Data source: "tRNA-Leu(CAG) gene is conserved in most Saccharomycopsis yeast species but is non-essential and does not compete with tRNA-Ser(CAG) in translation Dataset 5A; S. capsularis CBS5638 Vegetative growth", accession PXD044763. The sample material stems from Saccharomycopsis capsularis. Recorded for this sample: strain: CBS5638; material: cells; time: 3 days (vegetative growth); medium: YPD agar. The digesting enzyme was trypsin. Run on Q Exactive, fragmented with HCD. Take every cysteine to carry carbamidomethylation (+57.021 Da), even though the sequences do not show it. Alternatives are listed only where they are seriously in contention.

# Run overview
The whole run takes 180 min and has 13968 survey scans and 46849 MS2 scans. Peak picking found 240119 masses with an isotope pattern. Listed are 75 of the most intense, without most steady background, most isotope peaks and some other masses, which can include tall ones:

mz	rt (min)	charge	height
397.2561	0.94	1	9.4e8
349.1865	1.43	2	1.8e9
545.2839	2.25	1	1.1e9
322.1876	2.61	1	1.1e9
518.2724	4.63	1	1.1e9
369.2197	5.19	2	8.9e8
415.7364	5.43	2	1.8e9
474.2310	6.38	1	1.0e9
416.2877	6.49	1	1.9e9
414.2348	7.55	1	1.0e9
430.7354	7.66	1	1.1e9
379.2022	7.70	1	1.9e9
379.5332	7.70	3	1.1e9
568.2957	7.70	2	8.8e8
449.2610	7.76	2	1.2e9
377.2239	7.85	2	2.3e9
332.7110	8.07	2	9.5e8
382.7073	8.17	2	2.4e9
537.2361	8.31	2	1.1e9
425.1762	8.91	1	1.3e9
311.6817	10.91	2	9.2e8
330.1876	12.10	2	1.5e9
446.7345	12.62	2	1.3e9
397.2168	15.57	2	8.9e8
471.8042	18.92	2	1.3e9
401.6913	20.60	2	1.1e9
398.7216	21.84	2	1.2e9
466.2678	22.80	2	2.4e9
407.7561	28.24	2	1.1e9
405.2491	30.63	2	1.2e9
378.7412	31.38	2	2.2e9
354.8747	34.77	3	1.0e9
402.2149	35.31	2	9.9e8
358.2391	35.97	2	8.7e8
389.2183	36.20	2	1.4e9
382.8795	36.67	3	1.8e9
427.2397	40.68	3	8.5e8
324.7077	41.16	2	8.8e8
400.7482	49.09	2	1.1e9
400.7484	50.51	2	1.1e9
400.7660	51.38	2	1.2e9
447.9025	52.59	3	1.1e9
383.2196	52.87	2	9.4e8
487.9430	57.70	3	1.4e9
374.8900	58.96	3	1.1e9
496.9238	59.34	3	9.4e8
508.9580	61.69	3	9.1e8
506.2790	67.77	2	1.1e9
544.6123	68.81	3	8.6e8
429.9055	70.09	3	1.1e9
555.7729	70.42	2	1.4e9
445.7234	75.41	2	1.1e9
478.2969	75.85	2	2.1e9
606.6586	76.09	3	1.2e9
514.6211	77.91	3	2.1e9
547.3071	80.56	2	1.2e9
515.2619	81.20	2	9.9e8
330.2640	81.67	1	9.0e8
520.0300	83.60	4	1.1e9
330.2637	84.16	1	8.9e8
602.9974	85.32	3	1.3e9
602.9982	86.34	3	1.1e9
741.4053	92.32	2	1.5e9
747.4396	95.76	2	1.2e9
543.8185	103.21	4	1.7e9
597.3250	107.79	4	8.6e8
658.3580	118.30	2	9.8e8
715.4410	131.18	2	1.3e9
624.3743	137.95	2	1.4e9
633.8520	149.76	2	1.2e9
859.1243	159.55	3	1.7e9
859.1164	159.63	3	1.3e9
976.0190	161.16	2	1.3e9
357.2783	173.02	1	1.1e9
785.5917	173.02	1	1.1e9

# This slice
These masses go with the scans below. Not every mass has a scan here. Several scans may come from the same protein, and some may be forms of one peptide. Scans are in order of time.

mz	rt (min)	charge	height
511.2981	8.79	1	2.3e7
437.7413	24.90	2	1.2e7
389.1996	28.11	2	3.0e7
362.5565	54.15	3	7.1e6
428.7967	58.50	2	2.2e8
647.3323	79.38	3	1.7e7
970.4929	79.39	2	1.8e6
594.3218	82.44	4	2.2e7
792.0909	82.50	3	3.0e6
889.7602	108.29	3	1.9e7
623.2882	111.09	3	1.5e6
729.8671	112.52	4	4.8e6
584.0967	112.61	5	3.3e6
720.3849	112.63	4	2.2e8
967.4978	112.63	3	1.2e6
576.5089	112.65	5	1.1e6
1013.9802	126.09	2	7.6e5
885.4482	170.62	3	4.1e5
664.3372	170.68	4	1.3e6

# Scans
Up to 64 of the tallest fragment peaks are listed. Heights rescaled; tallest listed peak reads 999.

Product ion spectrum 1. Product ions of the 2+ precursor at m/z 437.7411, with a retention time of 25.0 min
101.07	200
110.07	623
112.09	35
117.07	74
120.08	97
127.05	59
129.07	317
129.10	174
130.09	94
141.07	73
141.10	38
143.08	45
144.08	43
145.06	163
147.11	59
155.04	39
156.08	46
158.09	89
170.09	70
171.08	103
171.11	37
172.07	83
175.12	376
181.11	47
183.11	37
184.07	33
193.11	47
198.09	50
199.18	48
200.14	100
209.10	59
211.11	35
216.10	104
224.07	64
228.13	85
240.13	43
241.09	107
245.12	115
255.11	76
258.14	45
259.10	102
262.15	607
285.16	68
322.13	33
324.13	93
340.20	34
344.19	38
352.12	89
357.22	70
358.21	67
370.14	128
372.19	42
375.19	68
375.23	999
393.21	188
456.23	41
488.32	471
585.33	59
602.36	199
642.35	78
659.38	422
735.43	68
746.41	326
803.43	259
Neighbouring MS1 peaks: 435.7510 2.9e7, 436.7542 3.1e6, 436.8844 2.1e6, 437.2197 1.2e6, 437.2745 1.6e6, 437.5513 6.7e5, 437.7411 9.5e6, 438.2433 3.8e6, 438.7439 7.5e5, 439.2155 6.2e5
Call: AGSGNILSR
Est. probability: 99%
Protein: Multifunctional fusion protein (DASC09_034610, A0AAV5QNI9, Saccharomycopsis crataegensis)
Peaks accounted for: 101.07 is a(2)+, 112.09 is Imm-R-NH3, 117.07 is internal GS-CO, 127.05 is internal GS-H2O, 129.07 is b(2)+, 144.08 is internal GN-CO, 145.06 is internal GS, 158.09 is y(1)-NH3+, 172.07 is internal GN, 175.12 is y(1)+, 198.09 is b(3)-H2O+, 200.14 is internal NI-CO, 216.10 is b(3)+, 228.13 is internal NI, 241.09 is internal SGN-H2O, 245.12 is y(2)-NH3+, 255.11 is b(4)-H2O+, 259.10 is internal SGN, 262.15 is y(2)+, 285.16 is internal GNI, 357.22 is y(3)-H2O+, 358.21 is y(3)-NH3+, 370.14 is b(5)-NH3+, 372.19 is internal SGNI, 375.23 is y(3)+, 393.21 is y(8)-H2O++, 488.32 is y(4)+, 585.33 is y(5)-NH3+, 602.36 is y(5)+, 642.35 is y(6)-NH3+, 659.38 is y(6)+, 746.41 is y(7)+, 803.43 is y(8)+

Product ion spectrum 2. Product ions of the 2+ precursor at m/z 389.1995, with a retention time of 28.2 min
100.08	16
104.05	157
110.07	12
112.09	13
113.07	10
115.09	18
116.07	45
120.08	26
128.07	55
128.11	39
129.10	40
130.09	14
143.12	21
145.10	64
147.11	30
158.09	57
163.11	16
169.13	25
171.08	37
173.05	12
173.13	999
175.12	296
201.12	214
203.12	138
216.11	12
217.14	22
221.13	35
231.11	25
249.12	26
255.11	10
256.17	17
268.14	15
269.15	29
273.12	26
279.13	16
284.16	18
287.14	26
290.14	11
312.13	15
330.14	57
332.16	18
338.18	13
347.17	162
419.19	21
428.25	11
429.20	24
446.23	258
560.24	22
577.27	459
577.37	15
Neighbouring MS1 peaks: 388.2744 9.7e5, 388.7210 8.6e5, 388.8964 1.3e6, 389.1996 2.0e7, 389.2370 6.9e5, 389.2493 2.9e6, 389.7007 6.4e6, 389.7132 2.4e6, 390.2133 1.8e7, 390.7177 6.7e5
Call: SIMVGDR
Est. probability: 95%
Protein: 4-nitrophenylphosphatase (DASC09_051230, A0AAV5QUI3, Saccharomycopsis crataegensis)
Peaks accounted for: 104.05 is Imm-M, 112.09 is Imm-R-NH3, 158.09 is y(1)-NH3+, 173.05 is internal GD, 173.13 is a(2)+, 175.12 is y(1)+, 201.12 is b(2)+, 203.12 is internal MV-CO, 231.11 is internal MV, 273.12 is y(2)-NH3+, 290.14 is y(2)+, 330.14 is y(3)-NH3+, 332.16 is b(3)+, 347.17 is y(3)+, 429.20 is y(4)-NH3+, 446.23 is y(4)+, 560.24 is y(5)-NH3+, 577.27 is y(5)+

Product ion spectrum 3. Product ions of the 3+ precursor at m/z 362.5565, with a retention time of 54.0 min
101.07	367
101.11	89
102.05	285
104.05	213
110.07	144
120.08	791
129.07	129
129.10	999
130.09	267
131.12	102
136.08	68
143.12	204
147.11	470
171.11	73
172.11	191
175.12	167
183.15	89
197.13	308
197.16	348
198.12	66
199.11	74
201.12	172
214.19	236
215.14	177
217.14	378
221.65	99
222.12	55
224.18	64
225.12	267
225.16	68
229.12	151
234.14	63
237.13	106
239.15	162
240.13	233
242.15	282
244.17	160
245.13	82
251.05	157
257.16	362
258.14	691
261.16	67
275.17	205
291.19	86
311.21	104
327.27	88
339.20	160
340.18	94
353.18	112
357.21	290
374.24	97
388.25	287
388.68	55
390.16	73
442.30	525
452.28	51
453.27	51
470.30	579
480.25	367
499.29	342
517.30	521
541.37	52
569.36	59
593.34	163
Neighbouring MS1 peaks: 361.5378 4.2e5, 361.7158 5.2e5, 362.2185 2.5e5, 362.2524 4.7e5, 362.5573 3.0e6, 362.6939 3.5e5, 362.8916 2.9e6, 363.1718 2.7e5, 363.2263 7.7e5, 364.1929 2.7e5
Call: KILDVEQIK
Est. probability: 55%
Runners-up: KILDVEIQK (prob. 40%)
Two adjacent residues could be the other way round.
Protein: Pre-rRNA-processing protein RIX1 (DASC09_008900, A0AAV5QF40, Saccharomycopsis crataegensis), if the peptide is right
Peaks accounted for (top candidate): 101.07 is Imm-Q, 101.11 is a(1)+, 102.05 is Imm-E, 129.10 is y(1)-H2O+, 130.09 is y(1)-NH3+, 147.11 is y(1)+, 214.19 is a(2)+, 224.18 is b(2)-H2O+, 225.16 is b(2)-NH3+, 327.27 is a(3)+, 388.25 is y(3)+, 442.30 is a(4)+, 452.28 is b(4)-H2O+, 453.27 is b(4)-NH3+, 470.30 is b(4)+, 499.29 is y(4)-H2O+, 517.30 is y(4)+, 541.37 is a(5)+, 569.36 is b(5)+

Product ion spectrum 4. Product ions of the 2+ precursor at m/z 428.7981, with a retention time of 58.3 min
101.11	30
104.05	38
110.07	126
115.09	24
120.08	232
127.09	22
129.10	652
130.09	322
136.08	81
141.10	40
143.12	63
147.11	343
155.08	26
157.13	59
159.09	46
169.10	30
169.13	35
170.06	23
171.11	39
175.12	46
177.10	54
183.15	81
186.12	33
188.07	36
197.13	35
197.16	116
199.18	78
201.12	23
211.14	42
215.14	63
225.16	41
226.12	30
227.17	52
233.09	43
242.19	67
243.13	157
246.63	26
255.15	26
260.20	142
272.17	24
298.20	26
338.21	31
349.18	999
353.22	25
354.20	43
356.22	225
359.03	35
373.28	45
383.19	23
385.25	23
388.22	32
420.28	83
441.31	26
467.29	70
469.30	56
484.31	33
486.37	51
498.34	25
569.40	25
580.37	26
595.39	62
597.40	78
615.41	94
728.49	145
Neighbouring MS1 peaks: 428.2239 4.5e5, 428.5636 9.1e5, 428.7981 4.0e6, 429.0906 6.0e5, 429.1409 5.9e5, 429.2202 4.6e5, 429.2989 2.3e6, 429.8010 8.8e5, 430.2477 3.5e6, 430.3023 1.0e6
Call: KLEIILK
Est. probability: 50%
Runners-up: KLELLLK (prob. 50%)
The sequence fits with Ile and with Leu.
Protein: Rap-GAP domain-containing protein (DASC09_037540, A0AAV5QNV5, Saccharomycopsis crataegensis)
Peaks accounted for (top candidate): 101.11 is a(1)+, 129.10 is y(1)-H2O+, 130.09 is y(1)-NH3+, 147.11 is y(1)+, 225.16 is b(2)-NH3+, 242.19 is b(2)+, 260.20 is y(2)+, 338.21 is internal LEI-H2O, 353.22 is b(3)-H2O+, 354.20 is b(3)-NH3+, 356.22 is internal LEI, 373.28 is y(3)+, 420.28 is prec-NH3++, 467.29 is b(4)-NH3+, 469.30 is internal LEII, 484.31 is b(4)+, 486.37 is y(4)+, 569.40 is a(5)+, 580.37 is b(5)-NH3+, 597.40 is b(5)+, 615.41 is y(5)+, 728.49 is y(6)+

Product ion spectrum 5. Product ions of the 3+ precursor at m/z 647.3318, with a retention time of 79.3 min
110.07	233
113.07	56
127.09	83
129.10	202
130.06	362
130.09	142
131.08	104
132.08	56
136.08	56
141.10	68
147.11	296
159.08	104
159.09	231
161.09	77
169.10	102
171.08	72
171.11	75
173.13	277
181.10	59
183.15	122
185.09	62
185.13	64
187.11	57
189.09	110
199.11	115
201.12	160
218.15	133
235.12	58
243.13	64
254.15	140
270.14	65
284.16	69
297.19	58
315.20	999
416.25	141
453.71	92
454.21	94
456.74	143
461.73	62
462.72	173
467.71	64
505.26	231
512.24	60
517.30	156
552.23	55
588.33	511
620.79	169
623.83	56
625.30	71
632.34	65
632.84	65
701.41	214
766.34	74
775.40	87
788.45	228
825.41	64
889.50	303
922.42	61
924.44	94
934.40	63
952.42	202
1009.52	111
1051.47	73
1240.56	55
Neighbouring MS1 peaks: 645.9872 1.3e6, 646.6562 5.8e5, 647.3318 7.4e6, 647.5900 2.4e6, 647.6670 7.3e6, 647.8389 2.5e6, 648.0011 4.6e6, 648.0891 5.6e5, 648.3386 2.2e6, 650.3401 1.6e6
Call: GTLEGHNGWVTSLATTPAK
Est. probability: 99%
Protein: Small ribosomal subunit protein RACK1 (DASC09_035280, A0AAV5QN41, Saccharomycopsis crataegensis)
Peaks accounted for: 110.07 is Imm-H, 129.10 is y(1)-H2O+, 130.09 is y(1)-NH3+, 131.08 is a(2)+, 141.10 is internal PA-CO, 147.11 is y(1)+, 159.08 is b(2)+, 159.09 is Imm-W, 161.09 is internal TS-CO, 169.10 is internal PA, 171.08 is internal TS-H2O, 171.11 is internal TP-CO, 181.10 is internal TP-H2O, 185.13 is internal LA, 189.09 is internal TS, 199.11 is internal TP, 201.12 is y(2)-NH3+, 218.15 is y(2)+, 243.13 is internal LE, 254.15 is b(3)-H2O+, 270.14 is internal TPA, 297.19 is y(3)-H2O+, 315.20 is y(3)+, 416.25 is y(4)+, 467.71 is b(9)-H2O++, 517.30 is y(5)+, 588.33 is y(6)+, 701.41 is y(7)+, 766.34 is b(8)+, 788.45 is y(8)+, 889.50 is y(9)+, 952.42 is b(9)+

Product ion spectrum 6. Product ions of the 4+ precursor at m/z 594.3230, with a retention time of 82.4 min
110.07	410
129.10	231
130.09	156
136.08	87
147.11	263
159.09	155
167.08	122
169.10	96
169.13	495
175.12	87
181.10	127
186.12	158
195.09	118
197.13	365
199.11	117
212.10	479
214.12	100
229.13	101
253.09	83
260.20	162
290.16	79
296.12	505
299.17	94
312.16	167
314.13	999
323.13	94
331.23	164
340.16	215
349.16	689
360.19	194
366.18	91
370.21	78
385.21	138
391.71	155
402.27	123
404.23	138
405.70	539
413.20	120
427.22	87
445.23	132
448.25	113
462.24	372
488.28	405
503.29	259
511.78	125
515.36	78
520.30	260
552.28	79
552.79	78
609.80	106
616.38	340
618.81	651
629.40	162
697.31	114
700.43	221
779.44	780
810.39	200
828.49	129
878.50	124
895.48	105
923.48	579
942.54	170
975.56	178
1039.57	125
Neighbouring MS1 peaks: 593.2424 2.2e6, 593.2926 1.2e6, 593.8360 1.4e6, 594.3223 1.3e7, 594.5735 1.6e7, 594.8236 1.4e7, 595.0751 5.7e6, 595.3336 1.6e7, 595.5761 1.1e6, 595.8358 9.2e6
Call: NGVVIDVEDLIQRLLDAGYSGK
Est. probability: 35%
Protein: Serine/threonine-protein phosphatase (DASC09_042570, A0AAV5QQQ7, Saccharomycopsis crataegensis), if the peptide is right
Peaks accounted for: 129.10 is y(1)-H2O+, 130.09 is y(1)-NH3+, 136.08 is Imm-Y, 147.11 is y(1)+, 186.12 is y(2)-H2O+, 340.16 is y(7)-H2O++, 349.16 is y(7)++, 370.21 is b(4)+, 405.70 is y(8)++, 462.24 is y(9)++, 697.31 is y(7)+, 810.39 is y(8)+, 923.48 is y(9)+

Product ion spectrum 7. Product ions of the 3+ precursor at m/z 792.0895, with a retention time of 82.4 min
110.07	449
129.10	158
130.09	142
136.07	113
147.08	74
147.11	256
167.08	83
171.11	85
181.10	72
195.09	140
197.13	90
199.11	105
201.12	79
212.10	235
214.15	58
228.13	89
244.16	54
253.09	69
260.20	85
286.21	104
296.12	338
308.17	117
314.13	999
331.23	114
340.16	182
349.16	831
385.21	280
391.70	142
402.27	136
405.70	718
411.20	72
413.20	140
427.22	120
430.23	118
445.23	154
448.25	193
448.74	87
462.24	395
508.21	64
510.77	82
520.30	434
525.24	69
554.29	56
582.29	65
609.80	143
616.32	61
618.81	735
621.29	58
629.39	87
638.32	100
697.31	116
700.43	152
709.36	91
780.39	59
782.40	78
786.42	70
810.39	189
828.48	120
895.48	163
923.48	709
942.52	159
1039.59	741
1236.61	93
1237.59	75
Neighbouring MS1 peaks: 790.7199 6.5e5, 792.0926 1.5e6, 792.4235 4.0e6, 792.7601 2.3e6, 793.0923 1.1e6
Call: unassigned

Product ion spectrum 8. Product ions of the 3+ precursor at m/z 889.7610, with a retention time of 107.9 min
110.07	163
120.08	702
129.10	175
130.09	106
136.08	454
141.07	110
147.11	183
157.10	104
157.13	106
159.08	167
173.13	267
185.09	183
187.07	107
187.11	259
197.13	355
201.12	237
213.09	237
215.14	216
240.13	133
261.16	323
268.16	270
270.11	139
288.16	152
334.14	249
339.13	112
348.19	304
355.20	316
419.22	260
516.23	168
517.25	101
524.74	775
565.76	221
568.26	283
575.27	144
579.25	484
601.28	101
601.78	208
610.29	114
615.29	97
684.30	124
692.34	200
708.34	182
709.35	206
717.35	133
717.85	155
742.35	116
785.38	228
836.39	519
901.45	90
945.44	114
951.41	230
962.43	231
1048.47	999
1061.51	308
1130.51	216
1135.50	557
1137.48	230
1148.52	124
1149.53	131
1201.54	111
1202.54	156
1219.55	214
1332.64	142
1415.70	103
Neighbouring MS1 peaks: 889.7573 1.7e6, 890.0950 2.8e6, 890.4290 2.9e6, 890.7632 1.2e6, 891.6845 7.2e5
Call: unassigned

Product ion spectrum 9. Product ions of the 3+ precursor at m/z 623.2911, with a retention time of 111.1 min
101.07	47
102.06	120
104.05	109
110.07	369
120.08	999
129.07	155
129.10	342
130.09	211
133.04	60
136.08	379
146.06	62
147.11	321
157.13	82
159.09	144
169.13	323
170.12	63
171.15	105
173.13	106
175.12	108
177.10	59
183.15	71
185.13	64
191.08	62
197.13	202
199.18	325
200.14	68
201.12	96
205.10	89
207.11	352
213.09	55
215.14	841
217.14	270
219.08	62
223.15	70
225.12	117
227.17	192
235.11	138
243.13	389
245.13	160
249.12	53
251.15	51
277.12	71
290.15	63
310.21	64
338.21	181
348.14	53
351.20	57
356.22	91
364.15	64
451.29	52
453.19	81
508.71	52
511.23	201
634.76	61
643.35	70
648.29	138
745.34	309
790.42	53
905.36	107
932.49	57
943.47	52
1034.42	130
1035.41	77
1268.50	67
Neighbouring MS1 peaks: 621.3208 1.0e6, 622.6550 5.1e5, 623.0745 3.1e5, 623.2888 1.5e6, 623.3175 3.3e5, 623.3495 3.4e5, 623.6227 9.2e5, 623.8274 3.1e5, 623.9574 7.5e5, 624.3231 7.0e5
Call: EIILMSFECPHCGFK
Est. probability: 99%
Protein: Zinc finger-containing protein (DASC09_015550, A0AAV5QIB5, Saccharomycopsis crataegensis)
Peaks accounted for: 102.06 is a(1)+, 104.05 is Imm-M, 110.07 is Imm-H, 120.08 is Imm-F, 129.10 is y(1)-H2O+, 130.09 is y(1)-NH3+, 133.04 is Imm-C(cam), 147.11 is y(1)+, 177.10 is internal GF-CO, 191.08 is internal MS-CO, 199.18 is internal II-CO, 205.10 is internal GF, 207.11 is internal SF-CO, 215.14 is a(2)+, 217.14 is internal LM-CO, 219.08 is internal MS, 225.12 is b(2)-H2O+, 227.17 is internal II, 235.11 is internal SF, 243.13 is b(2)+, 245.13 is internal LM, 249.12 is internal FE-CO, 277.12 is internal FE, 338.21 is b(3)-H2O+, 351.20 is y(3)+, 356.22 is b(3)+, 364.15 is internal SFE, 451.29 is b(4)-H2O+, 453.19 is y(7)++, 508.71 is y(8)-H2O++, 511.23 is y(4)+, 634.76 is y(10)++, 648.29 is y(5)+, 745.34 is y(6)+, 905.36 is y(7)+, 1034.42 is y(8)+, 1268.50 is y(10)+

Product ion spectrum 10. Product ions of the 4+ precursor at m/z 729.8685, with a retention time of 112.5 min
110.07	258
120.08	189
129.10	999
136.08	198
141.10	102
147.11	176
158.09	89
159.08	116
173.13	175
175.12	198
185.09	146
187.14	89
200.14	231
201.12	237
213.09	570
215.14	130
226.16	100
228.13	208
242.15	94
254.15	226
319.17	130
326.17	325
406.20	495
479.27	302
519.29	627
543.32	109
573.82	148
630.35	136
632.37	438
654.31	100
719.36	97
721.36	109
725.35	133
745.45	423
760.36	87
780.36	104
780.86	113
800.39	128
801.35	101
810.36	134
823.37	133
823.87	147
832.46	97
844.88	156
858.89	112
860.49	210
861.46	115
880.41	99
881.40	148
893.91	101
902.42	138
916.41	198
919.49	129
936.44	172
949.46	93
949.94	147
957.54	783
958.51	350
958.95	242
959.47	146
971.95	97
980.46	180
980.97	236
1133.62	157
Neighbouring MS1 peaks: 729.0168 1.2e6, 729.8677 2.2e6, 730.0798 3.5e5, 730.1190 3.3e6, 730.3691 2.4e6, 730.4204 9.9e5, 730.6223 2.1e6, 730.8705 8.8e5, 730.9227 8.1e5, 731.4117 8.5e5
Call: GTLEGHNGWVTSLATTPAKPDLLLSGSR with a calcium ion in place of two protons (+37.947 Da) (unlocalised)
Est. probability: 40%
Protein: Small ribosomal subunit protein RACK1 (DASC09_035280, A0AAV5QN41, Saccharomycopsis crataegensis), if the peptide is right
Peaks accounted for: 110.07 is Imm-H, 158.09 is y(1)-NH3+, 159.08 is b(2)+, 173.13 is internal VT-CO, 175.12 is y(1)+, 185.09 is internal PD-CO, 187.14 is internal TL-CO, 200.14 is internal AK, 201.12 is internal VT, 213.09 is internal PD, 215.14 is internal TL, 226.16 is internal KP, 254.15 is b(3)-H2O+, 319.17 is y(3)+, 326.17 is internal PDL, 406.20 is y(4)+, 479.27 is y(9)++, 519.29 is y(5)+, 543.32 is y(10)++, 632.37 is y(6)+, 745.45 is y(7)+, 823.37 is b(16)-H2O++, 823.87 is b(16)-H2O++ M+1, 860.49 is y(8)+, 916.41 is b(18)++, 957.54 is y(9)+, 971.95 is b(19)-NH3++, 980.46 is b(19)++

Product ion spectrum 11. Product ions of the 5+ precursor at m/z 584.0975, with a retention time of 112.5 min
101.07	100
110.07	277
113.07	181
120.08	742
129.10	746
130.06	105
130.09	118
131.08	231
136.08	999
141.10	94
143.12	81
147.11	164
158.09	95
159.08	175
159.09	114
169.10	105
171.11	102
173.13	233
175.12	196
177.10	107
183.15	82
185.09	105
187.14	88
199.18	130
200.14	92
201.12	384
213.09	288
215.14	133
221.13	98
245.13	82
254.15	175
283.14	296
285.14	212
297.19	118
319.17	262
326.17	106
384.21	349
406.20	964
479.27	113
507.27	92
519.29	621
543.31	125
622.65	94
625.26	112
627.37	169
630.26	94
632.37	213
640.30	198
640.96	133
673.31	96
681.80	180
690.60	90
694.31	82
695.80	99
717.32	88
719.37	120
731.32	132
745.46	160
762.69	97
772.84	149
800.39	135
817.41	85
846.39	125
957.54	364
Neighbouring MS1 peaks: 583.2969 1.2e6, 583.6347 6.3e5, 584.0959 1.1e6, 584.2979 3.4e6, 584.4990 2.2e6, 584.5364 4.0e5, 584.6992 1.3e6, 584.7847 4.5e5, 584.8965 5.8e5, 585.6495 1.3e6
Call: GTLEGHNGWVTSLATTPAKPDLLLSGSR + a potassium ion in place of a proton (+37.956 Da) (site open)
Est. probability: 40%
Protein: Small ribosomal subunit protein RACK1 (DASC09_035280, A0AAV5QN41, Saccharomycopsis crataegensis), if the peptide is right
Peaks accounted for: 110.07 is Imm-H, 131.08 is a(2)+, 158.09 is y(1)-NH3+, 159.08 is b(2)+, 159.09 is Imm-W, 175.12 is y(1)+, 245.13 is y(2)-NH3+, 254.15 is b(3)-H2O+, 297.19 is internal PAK, 319.17 is y(3)+, 326.17 is internal PDL, 406.20 is y(4)+, 479.27 is y(9)++, 519.29 is y(5)+, 543.31 is y(10)++, 627.37 is y(12)++, 630.26 is b(12)-H2O++, 632.37 is y(6)+, 695.80 is b(13)++, 731.32 is b(14)++, 745.46 is y(7)+, 957.54 is y(9)+

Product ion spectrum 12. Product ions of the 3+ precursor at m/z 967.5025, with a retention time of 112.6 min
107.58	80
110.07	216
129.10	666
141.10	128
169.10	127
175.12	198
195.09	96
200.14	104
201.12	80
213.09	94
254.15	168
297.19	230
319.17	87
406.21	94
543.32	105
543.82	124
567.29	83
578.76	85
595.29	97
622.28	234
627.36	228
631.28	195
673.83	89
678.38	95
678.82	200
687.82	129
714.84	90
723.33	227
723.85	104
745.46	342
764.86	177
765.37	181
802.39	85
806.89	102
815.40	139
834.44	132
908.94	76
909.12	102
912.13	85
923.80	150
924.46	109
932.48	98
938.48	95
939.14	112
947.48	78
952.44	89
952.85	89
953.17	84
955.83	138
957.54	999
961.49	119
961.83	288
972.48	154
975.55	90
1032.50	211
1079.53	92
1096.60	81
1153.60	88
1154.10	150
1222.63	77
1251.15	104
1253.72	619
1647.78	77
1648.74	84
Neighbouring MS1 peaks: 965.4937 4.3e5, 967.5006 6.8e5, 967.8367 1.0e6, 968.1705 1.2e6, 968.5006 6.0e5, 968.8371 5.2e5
Call: unidentified

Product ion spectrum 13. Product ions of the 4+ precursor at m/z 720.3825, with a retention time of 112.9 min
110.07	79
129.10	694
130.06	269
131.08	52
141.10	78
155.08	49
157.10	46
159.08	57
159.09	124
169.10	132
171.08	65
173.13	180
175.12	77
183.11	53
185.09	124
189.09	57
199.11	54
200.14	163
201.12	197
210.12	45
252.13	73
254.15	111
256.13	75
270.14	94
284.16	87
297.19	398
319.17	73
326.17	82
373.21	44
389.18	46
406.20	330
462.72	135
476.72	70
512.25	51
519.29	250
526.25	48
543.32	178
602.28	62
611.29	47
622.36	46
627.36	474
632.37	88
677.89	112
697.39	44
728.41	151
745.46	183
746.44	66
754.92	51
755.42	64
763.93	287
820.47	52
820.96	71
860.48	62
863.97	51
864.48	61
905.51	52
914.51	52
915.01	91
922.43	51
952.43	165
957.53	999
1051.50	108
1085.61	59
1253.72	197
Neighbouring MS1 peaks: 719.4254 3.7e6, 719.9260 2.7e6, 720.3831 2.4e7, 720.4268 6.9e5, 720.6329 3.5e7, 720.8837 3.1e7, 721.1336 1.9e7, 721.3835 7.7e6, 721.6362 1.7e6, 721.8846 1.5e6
Compared with scan 5, this peptide measures about 938.53 Da heavier. Recurring here: that scan's b(2)+ and b(9)+. Shifted by that mass: that scan's y(3)+ to 1253.72 (y(12)+ here).
Call: GTLEGHNGWVTSLATTPAKPDLLLSGSR
Est. probability: 99%
Protein: Small ribosomal subunit protein RACK1 (DASC09_035280, A0AAV5QN41, Saccharomycopsis crataegensis)
Peaks accounted for: 110.07 is Imm-H, 131.08 is a(2)+, 141.10 is internal PA-CO, 159.08 is b(2)+, 159.09 is Imm-W, 169.10 is internal PA, 171.08 is internal TS-H2O, 173.13 is internal VT-CO, 175.12 is y(1)+, 183.11 is internal VT-H2O, 189.09 is internal TS, 199.11 is internal TP, 200.14 is internal AK, 201.12 is internal VT, 252.13 is internal TPA-H2O, 254.15 is b(3)-H2O+, 270.14 is internal TPA, 297.19 is internal PAK, 319.17 is y(3)+, 326.17 is internal PDL, 373.21 is internal TSLA, 389.18 is y(4)-NH3+, 406.20 is y(4)+, 476.72 is b(9)++, 519.29 is y(5)+, 526.25 is b(10)++, 543.32 is y(10)++, 611.29 is b(12)-H2O++, 622.36 is internal PAKPDL, 627.36 is y(12)++, 632.37 is y(6)+, 677.89 is y(13)++, 728.41 is y(14)++, 745.46 is y(7)+, 754.92 is y(15)-H2O++, 755.42 is y(15)-NH3++, 763.93 is y(15)++, 820.47 is y(16)++, 860.48 is y(8)+, 905.51 is y(18)-H2O++, 914.51 is y(18)++, 915.01 is y(18)++ M+1, 952.43 is b(9)+, 957.53 is y(9)+, 1051.50 is b(10)+, 1253.72 is y(12)+

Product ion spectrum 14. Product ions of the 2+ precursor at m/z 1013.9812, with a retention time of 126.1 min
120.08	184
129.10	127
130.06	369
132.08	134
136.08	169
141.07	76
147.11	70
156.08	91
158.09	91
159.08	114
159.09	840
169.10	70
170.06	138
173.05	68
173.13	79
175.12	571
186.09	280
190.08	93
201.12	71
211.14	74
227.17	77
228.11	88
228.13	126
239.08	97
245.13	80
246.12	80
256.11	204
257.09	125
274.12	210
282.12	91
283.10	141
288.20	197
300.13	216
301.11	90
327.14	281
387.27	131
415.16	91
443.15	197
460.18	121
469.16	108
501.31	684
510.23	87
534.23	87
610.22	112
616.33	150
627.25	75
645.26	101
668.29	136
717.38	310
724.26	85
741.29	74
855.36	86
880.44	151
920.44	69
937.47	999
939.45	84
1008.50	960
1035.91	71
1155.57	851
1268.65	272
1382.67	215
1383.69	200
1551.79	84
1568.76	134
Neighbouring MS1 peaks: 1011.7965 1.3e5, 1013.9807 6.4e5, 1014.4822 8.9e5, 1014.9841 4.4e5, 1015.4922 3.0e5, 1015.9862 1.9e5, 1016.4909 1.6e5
Call: WSADGQNLFAGYTDNVIR
Est. probability: 99%
Protein: Small ribosomal subunit protein RACK1 (DASC09_035280, A0AAV5QN41, Saccharomycopsis crataegensis)
Peaks accounted for: 120.08 is Imm-F, 136.08 is Imm-Y, 158.09 is y(1)-NH3+, 159.09 is Imm-W, 173.05 is internal DG, 175.12 is y(1)+, 186.09 is internal GQ, 228.13 is internal NL, 246.12 is a(2)+, 256.11 is b(2)-H2O+, 274.12 is b(2)+, 288.20 is y(2)+, 300.13 is internal GQN, 301.11 is internal DGQ, 327.14 is b(3)-H2O+, 387.27 is y(3)+, 415.16 is internal DGQN, 460.18 is b(4)+, 501.31 is y(4)+, 616.33 is y(5)+, 627.25 is b(6)-H2O+, 645.26 is b(6)+, 717.38 is y(6)+, 741.29 is b(7)-H2O+, 855.36 is b(8)-NH3+, 880.44 is y(7)+, 920.44 is y(8)-NH3+, 937.47 is y(8)+, 1008.50 is y(9)+, 1155.57 is y(10)+, 1268.65 is y(11)+

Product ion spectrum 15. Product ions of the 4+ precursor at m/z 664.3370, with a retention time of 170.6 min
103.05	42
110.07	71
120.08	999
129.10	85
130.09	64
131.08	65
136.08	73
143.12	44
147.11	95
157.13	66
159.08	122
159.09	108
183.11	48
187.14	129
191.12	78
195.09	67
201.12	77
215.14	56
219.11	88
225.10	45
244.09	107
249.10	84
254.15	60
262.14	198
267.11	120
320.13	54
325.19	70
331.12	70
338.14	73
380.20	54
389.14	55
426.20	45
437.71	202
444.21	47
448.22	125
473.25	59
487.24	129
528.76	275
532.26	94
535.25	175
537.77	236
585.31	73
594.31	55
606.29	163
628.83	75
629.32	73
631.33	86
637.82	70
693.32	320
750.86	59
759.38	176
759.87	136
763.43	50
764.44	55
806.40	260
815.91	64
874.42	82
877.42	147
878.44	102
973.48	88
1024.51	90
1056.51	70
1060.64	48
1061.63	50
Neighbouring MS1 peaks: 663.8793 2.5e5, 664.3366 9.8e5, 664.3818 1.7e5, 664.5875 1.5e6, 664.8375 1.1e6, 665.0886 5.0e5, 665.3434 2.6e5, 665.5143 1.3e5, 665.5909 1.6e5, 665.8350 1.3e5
Call: GHSHIVQDVTISADGLFALSASWDK
Est. probability: 99%
Protein: Small ribosomal subunit protein RACK1 (DASC09_035280, A0AAV5QN41, Saccharomycopsis crataegensis)
Peaks accounted for: 110.07 is Imm-H, 120.08 is Imm-F, 129.10 is y(1)-H2O+, 130.09 is y(1)-NH3+, 131.08 is internal SA-CO, 147.11 is y(1)+, 159.08 is internal SA, 159.09 is Imm-W, 183.11 is internal VT-H2O, 187.14 is internal TI-CO, 191.12 is internal FA-CO, 195.09 is b(2)+, 201.12 is internal VT, 215.14 is internal TI, 219.11 is internal FA, 225.10 is internal HS, 244.09 is internal QD, 262.14 is y(2)+, 331.12 is internal SADG, 380.20 is b(7)++, 389.14 is internal SWD, 437.71 is b(8)++, 444.21 is internal QDVT, 448.22 is y(3)+, 487.24 is b(9)++, 528.76 is b(10)-H2O++, 532.26 is b(5)+, 535.25 is y(4)+, 537.77 is b(10)++, 585.31 is b(11)-H2O++, 594.31 is b(11)++, 606.29 is y(5)+, 629.32 is b(12)-NH3++, 631.33 is b(6)+, 637.82 is b(12)++, 693.32 is y(6)+, 750.86 is b(15)-NH3++, 806.40 is y(7)+, 815.91 is b(16)++, 874.42 is b(8)+, 973.48 is b(9)+, 1024.51 is y(9)+, 1056.51 is b(10)-H2O+

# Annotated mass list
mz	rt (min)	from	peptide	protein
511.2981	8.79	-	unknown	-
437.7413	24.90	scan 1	AGSGNILSR	Multifunctional fusion protein (A0AAV5QNI9)
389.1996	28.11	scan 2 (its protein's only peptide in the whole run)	SIMVGDR	4-nitrophenylphosphatase (A0AAV5QUI3) (rests on one peptide)
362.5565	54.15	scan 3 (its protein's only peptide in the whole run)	KILDVEQIK (uncertain)	Pre-rRNA-processing protein RIX1 (A0AAV5QF40), if the peptide is right (rests on one peptide)
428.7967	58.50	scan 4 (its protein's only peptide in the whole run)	KLEIILK (I or L uncertain)	Rap-GAP domain-containing protein (A0AAV5QNV5) (rests on one peptide)
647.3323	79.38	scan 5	GTLEGHNGWVTSLATTPAK	Small ribosomal subunit protein RACK1 (A0AAV5QN41)
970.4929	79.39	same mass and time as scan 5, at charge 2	GTLEGHNGWVTSLATTPAK	Small ribosomal subunit protein RACK1 (A0AAV5QN41)
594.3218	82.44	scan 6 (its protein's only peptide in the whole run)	NGVVIDVEDLIQRLLDAGYSGK (only a guess)	Serine/threonine-protein phosphatase (A0AAV5QQQ7), if the peptide is right (rests on one peptide)
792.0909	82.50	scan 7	unknown	-
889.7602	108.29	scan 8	unknown	-
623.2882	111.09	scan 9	EIILMSFECPHCGFK	Zinc finger-containing protein (A0AAV5QIB5)
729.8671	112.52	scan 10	GTLEGHNGWVTSLATTPAKPDLLLSGSR with a calcium ion in place of two protons (+37.947 Da) (unlocalised) (only a guess)	Small ribosomal subunit protein RACK1 (A0AAV5QN41), if the peptide is right
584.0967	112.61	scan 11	GTLEGHNGWVTSLATTPAKPDLLLSGSR and a potassium ion in place of a proton (+37.956 Da), position not fixed by the fragments (only a guess)	Small ribosomal subunit protein RACK1 (A0AAV5QN41), if the peptide is right
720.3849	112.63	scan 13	GTLEGHNGWVTSLATTPAKPDLLLSGSR	Small ribosomal subunit protein RACK1 (A0AAV5QN41)
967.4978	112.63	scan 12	unknown	-
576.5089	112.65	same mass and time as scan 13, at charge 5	GTLEGHNGWVTSLATTPAKPDLLLSGSR	Small ribosomal subunit protein RACK1 (A0AAV5QN41)
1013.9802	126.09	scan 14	WSADGQNLFAGYTDNVIR	Small ribosomal subunit protein RACK1 (A0AAV5QN41)
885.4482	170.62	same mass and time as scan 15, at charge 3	GHSHIVQDVTISADGLFALSASWDK	Small ribosomal subunit protein RACK1 (A0AAV5QN41)
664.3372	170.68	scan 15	GHSHIVQDVTISADGLFALSASWDK	Small ribosomal subunit protein RACK1 (A0AAV5QN41)

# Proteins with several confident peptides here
- Scans 5, 13, 14 and 15: 4 peptides of Small ribosomal subunit protein RACK1 (DASC09_035280, A0AAV5QN41, Saccharomycopsis crataegensis). These scans cover residues 11-38, 63-87 and 288-305 of its 313 residues. Scans 10 and 11 may belong here too.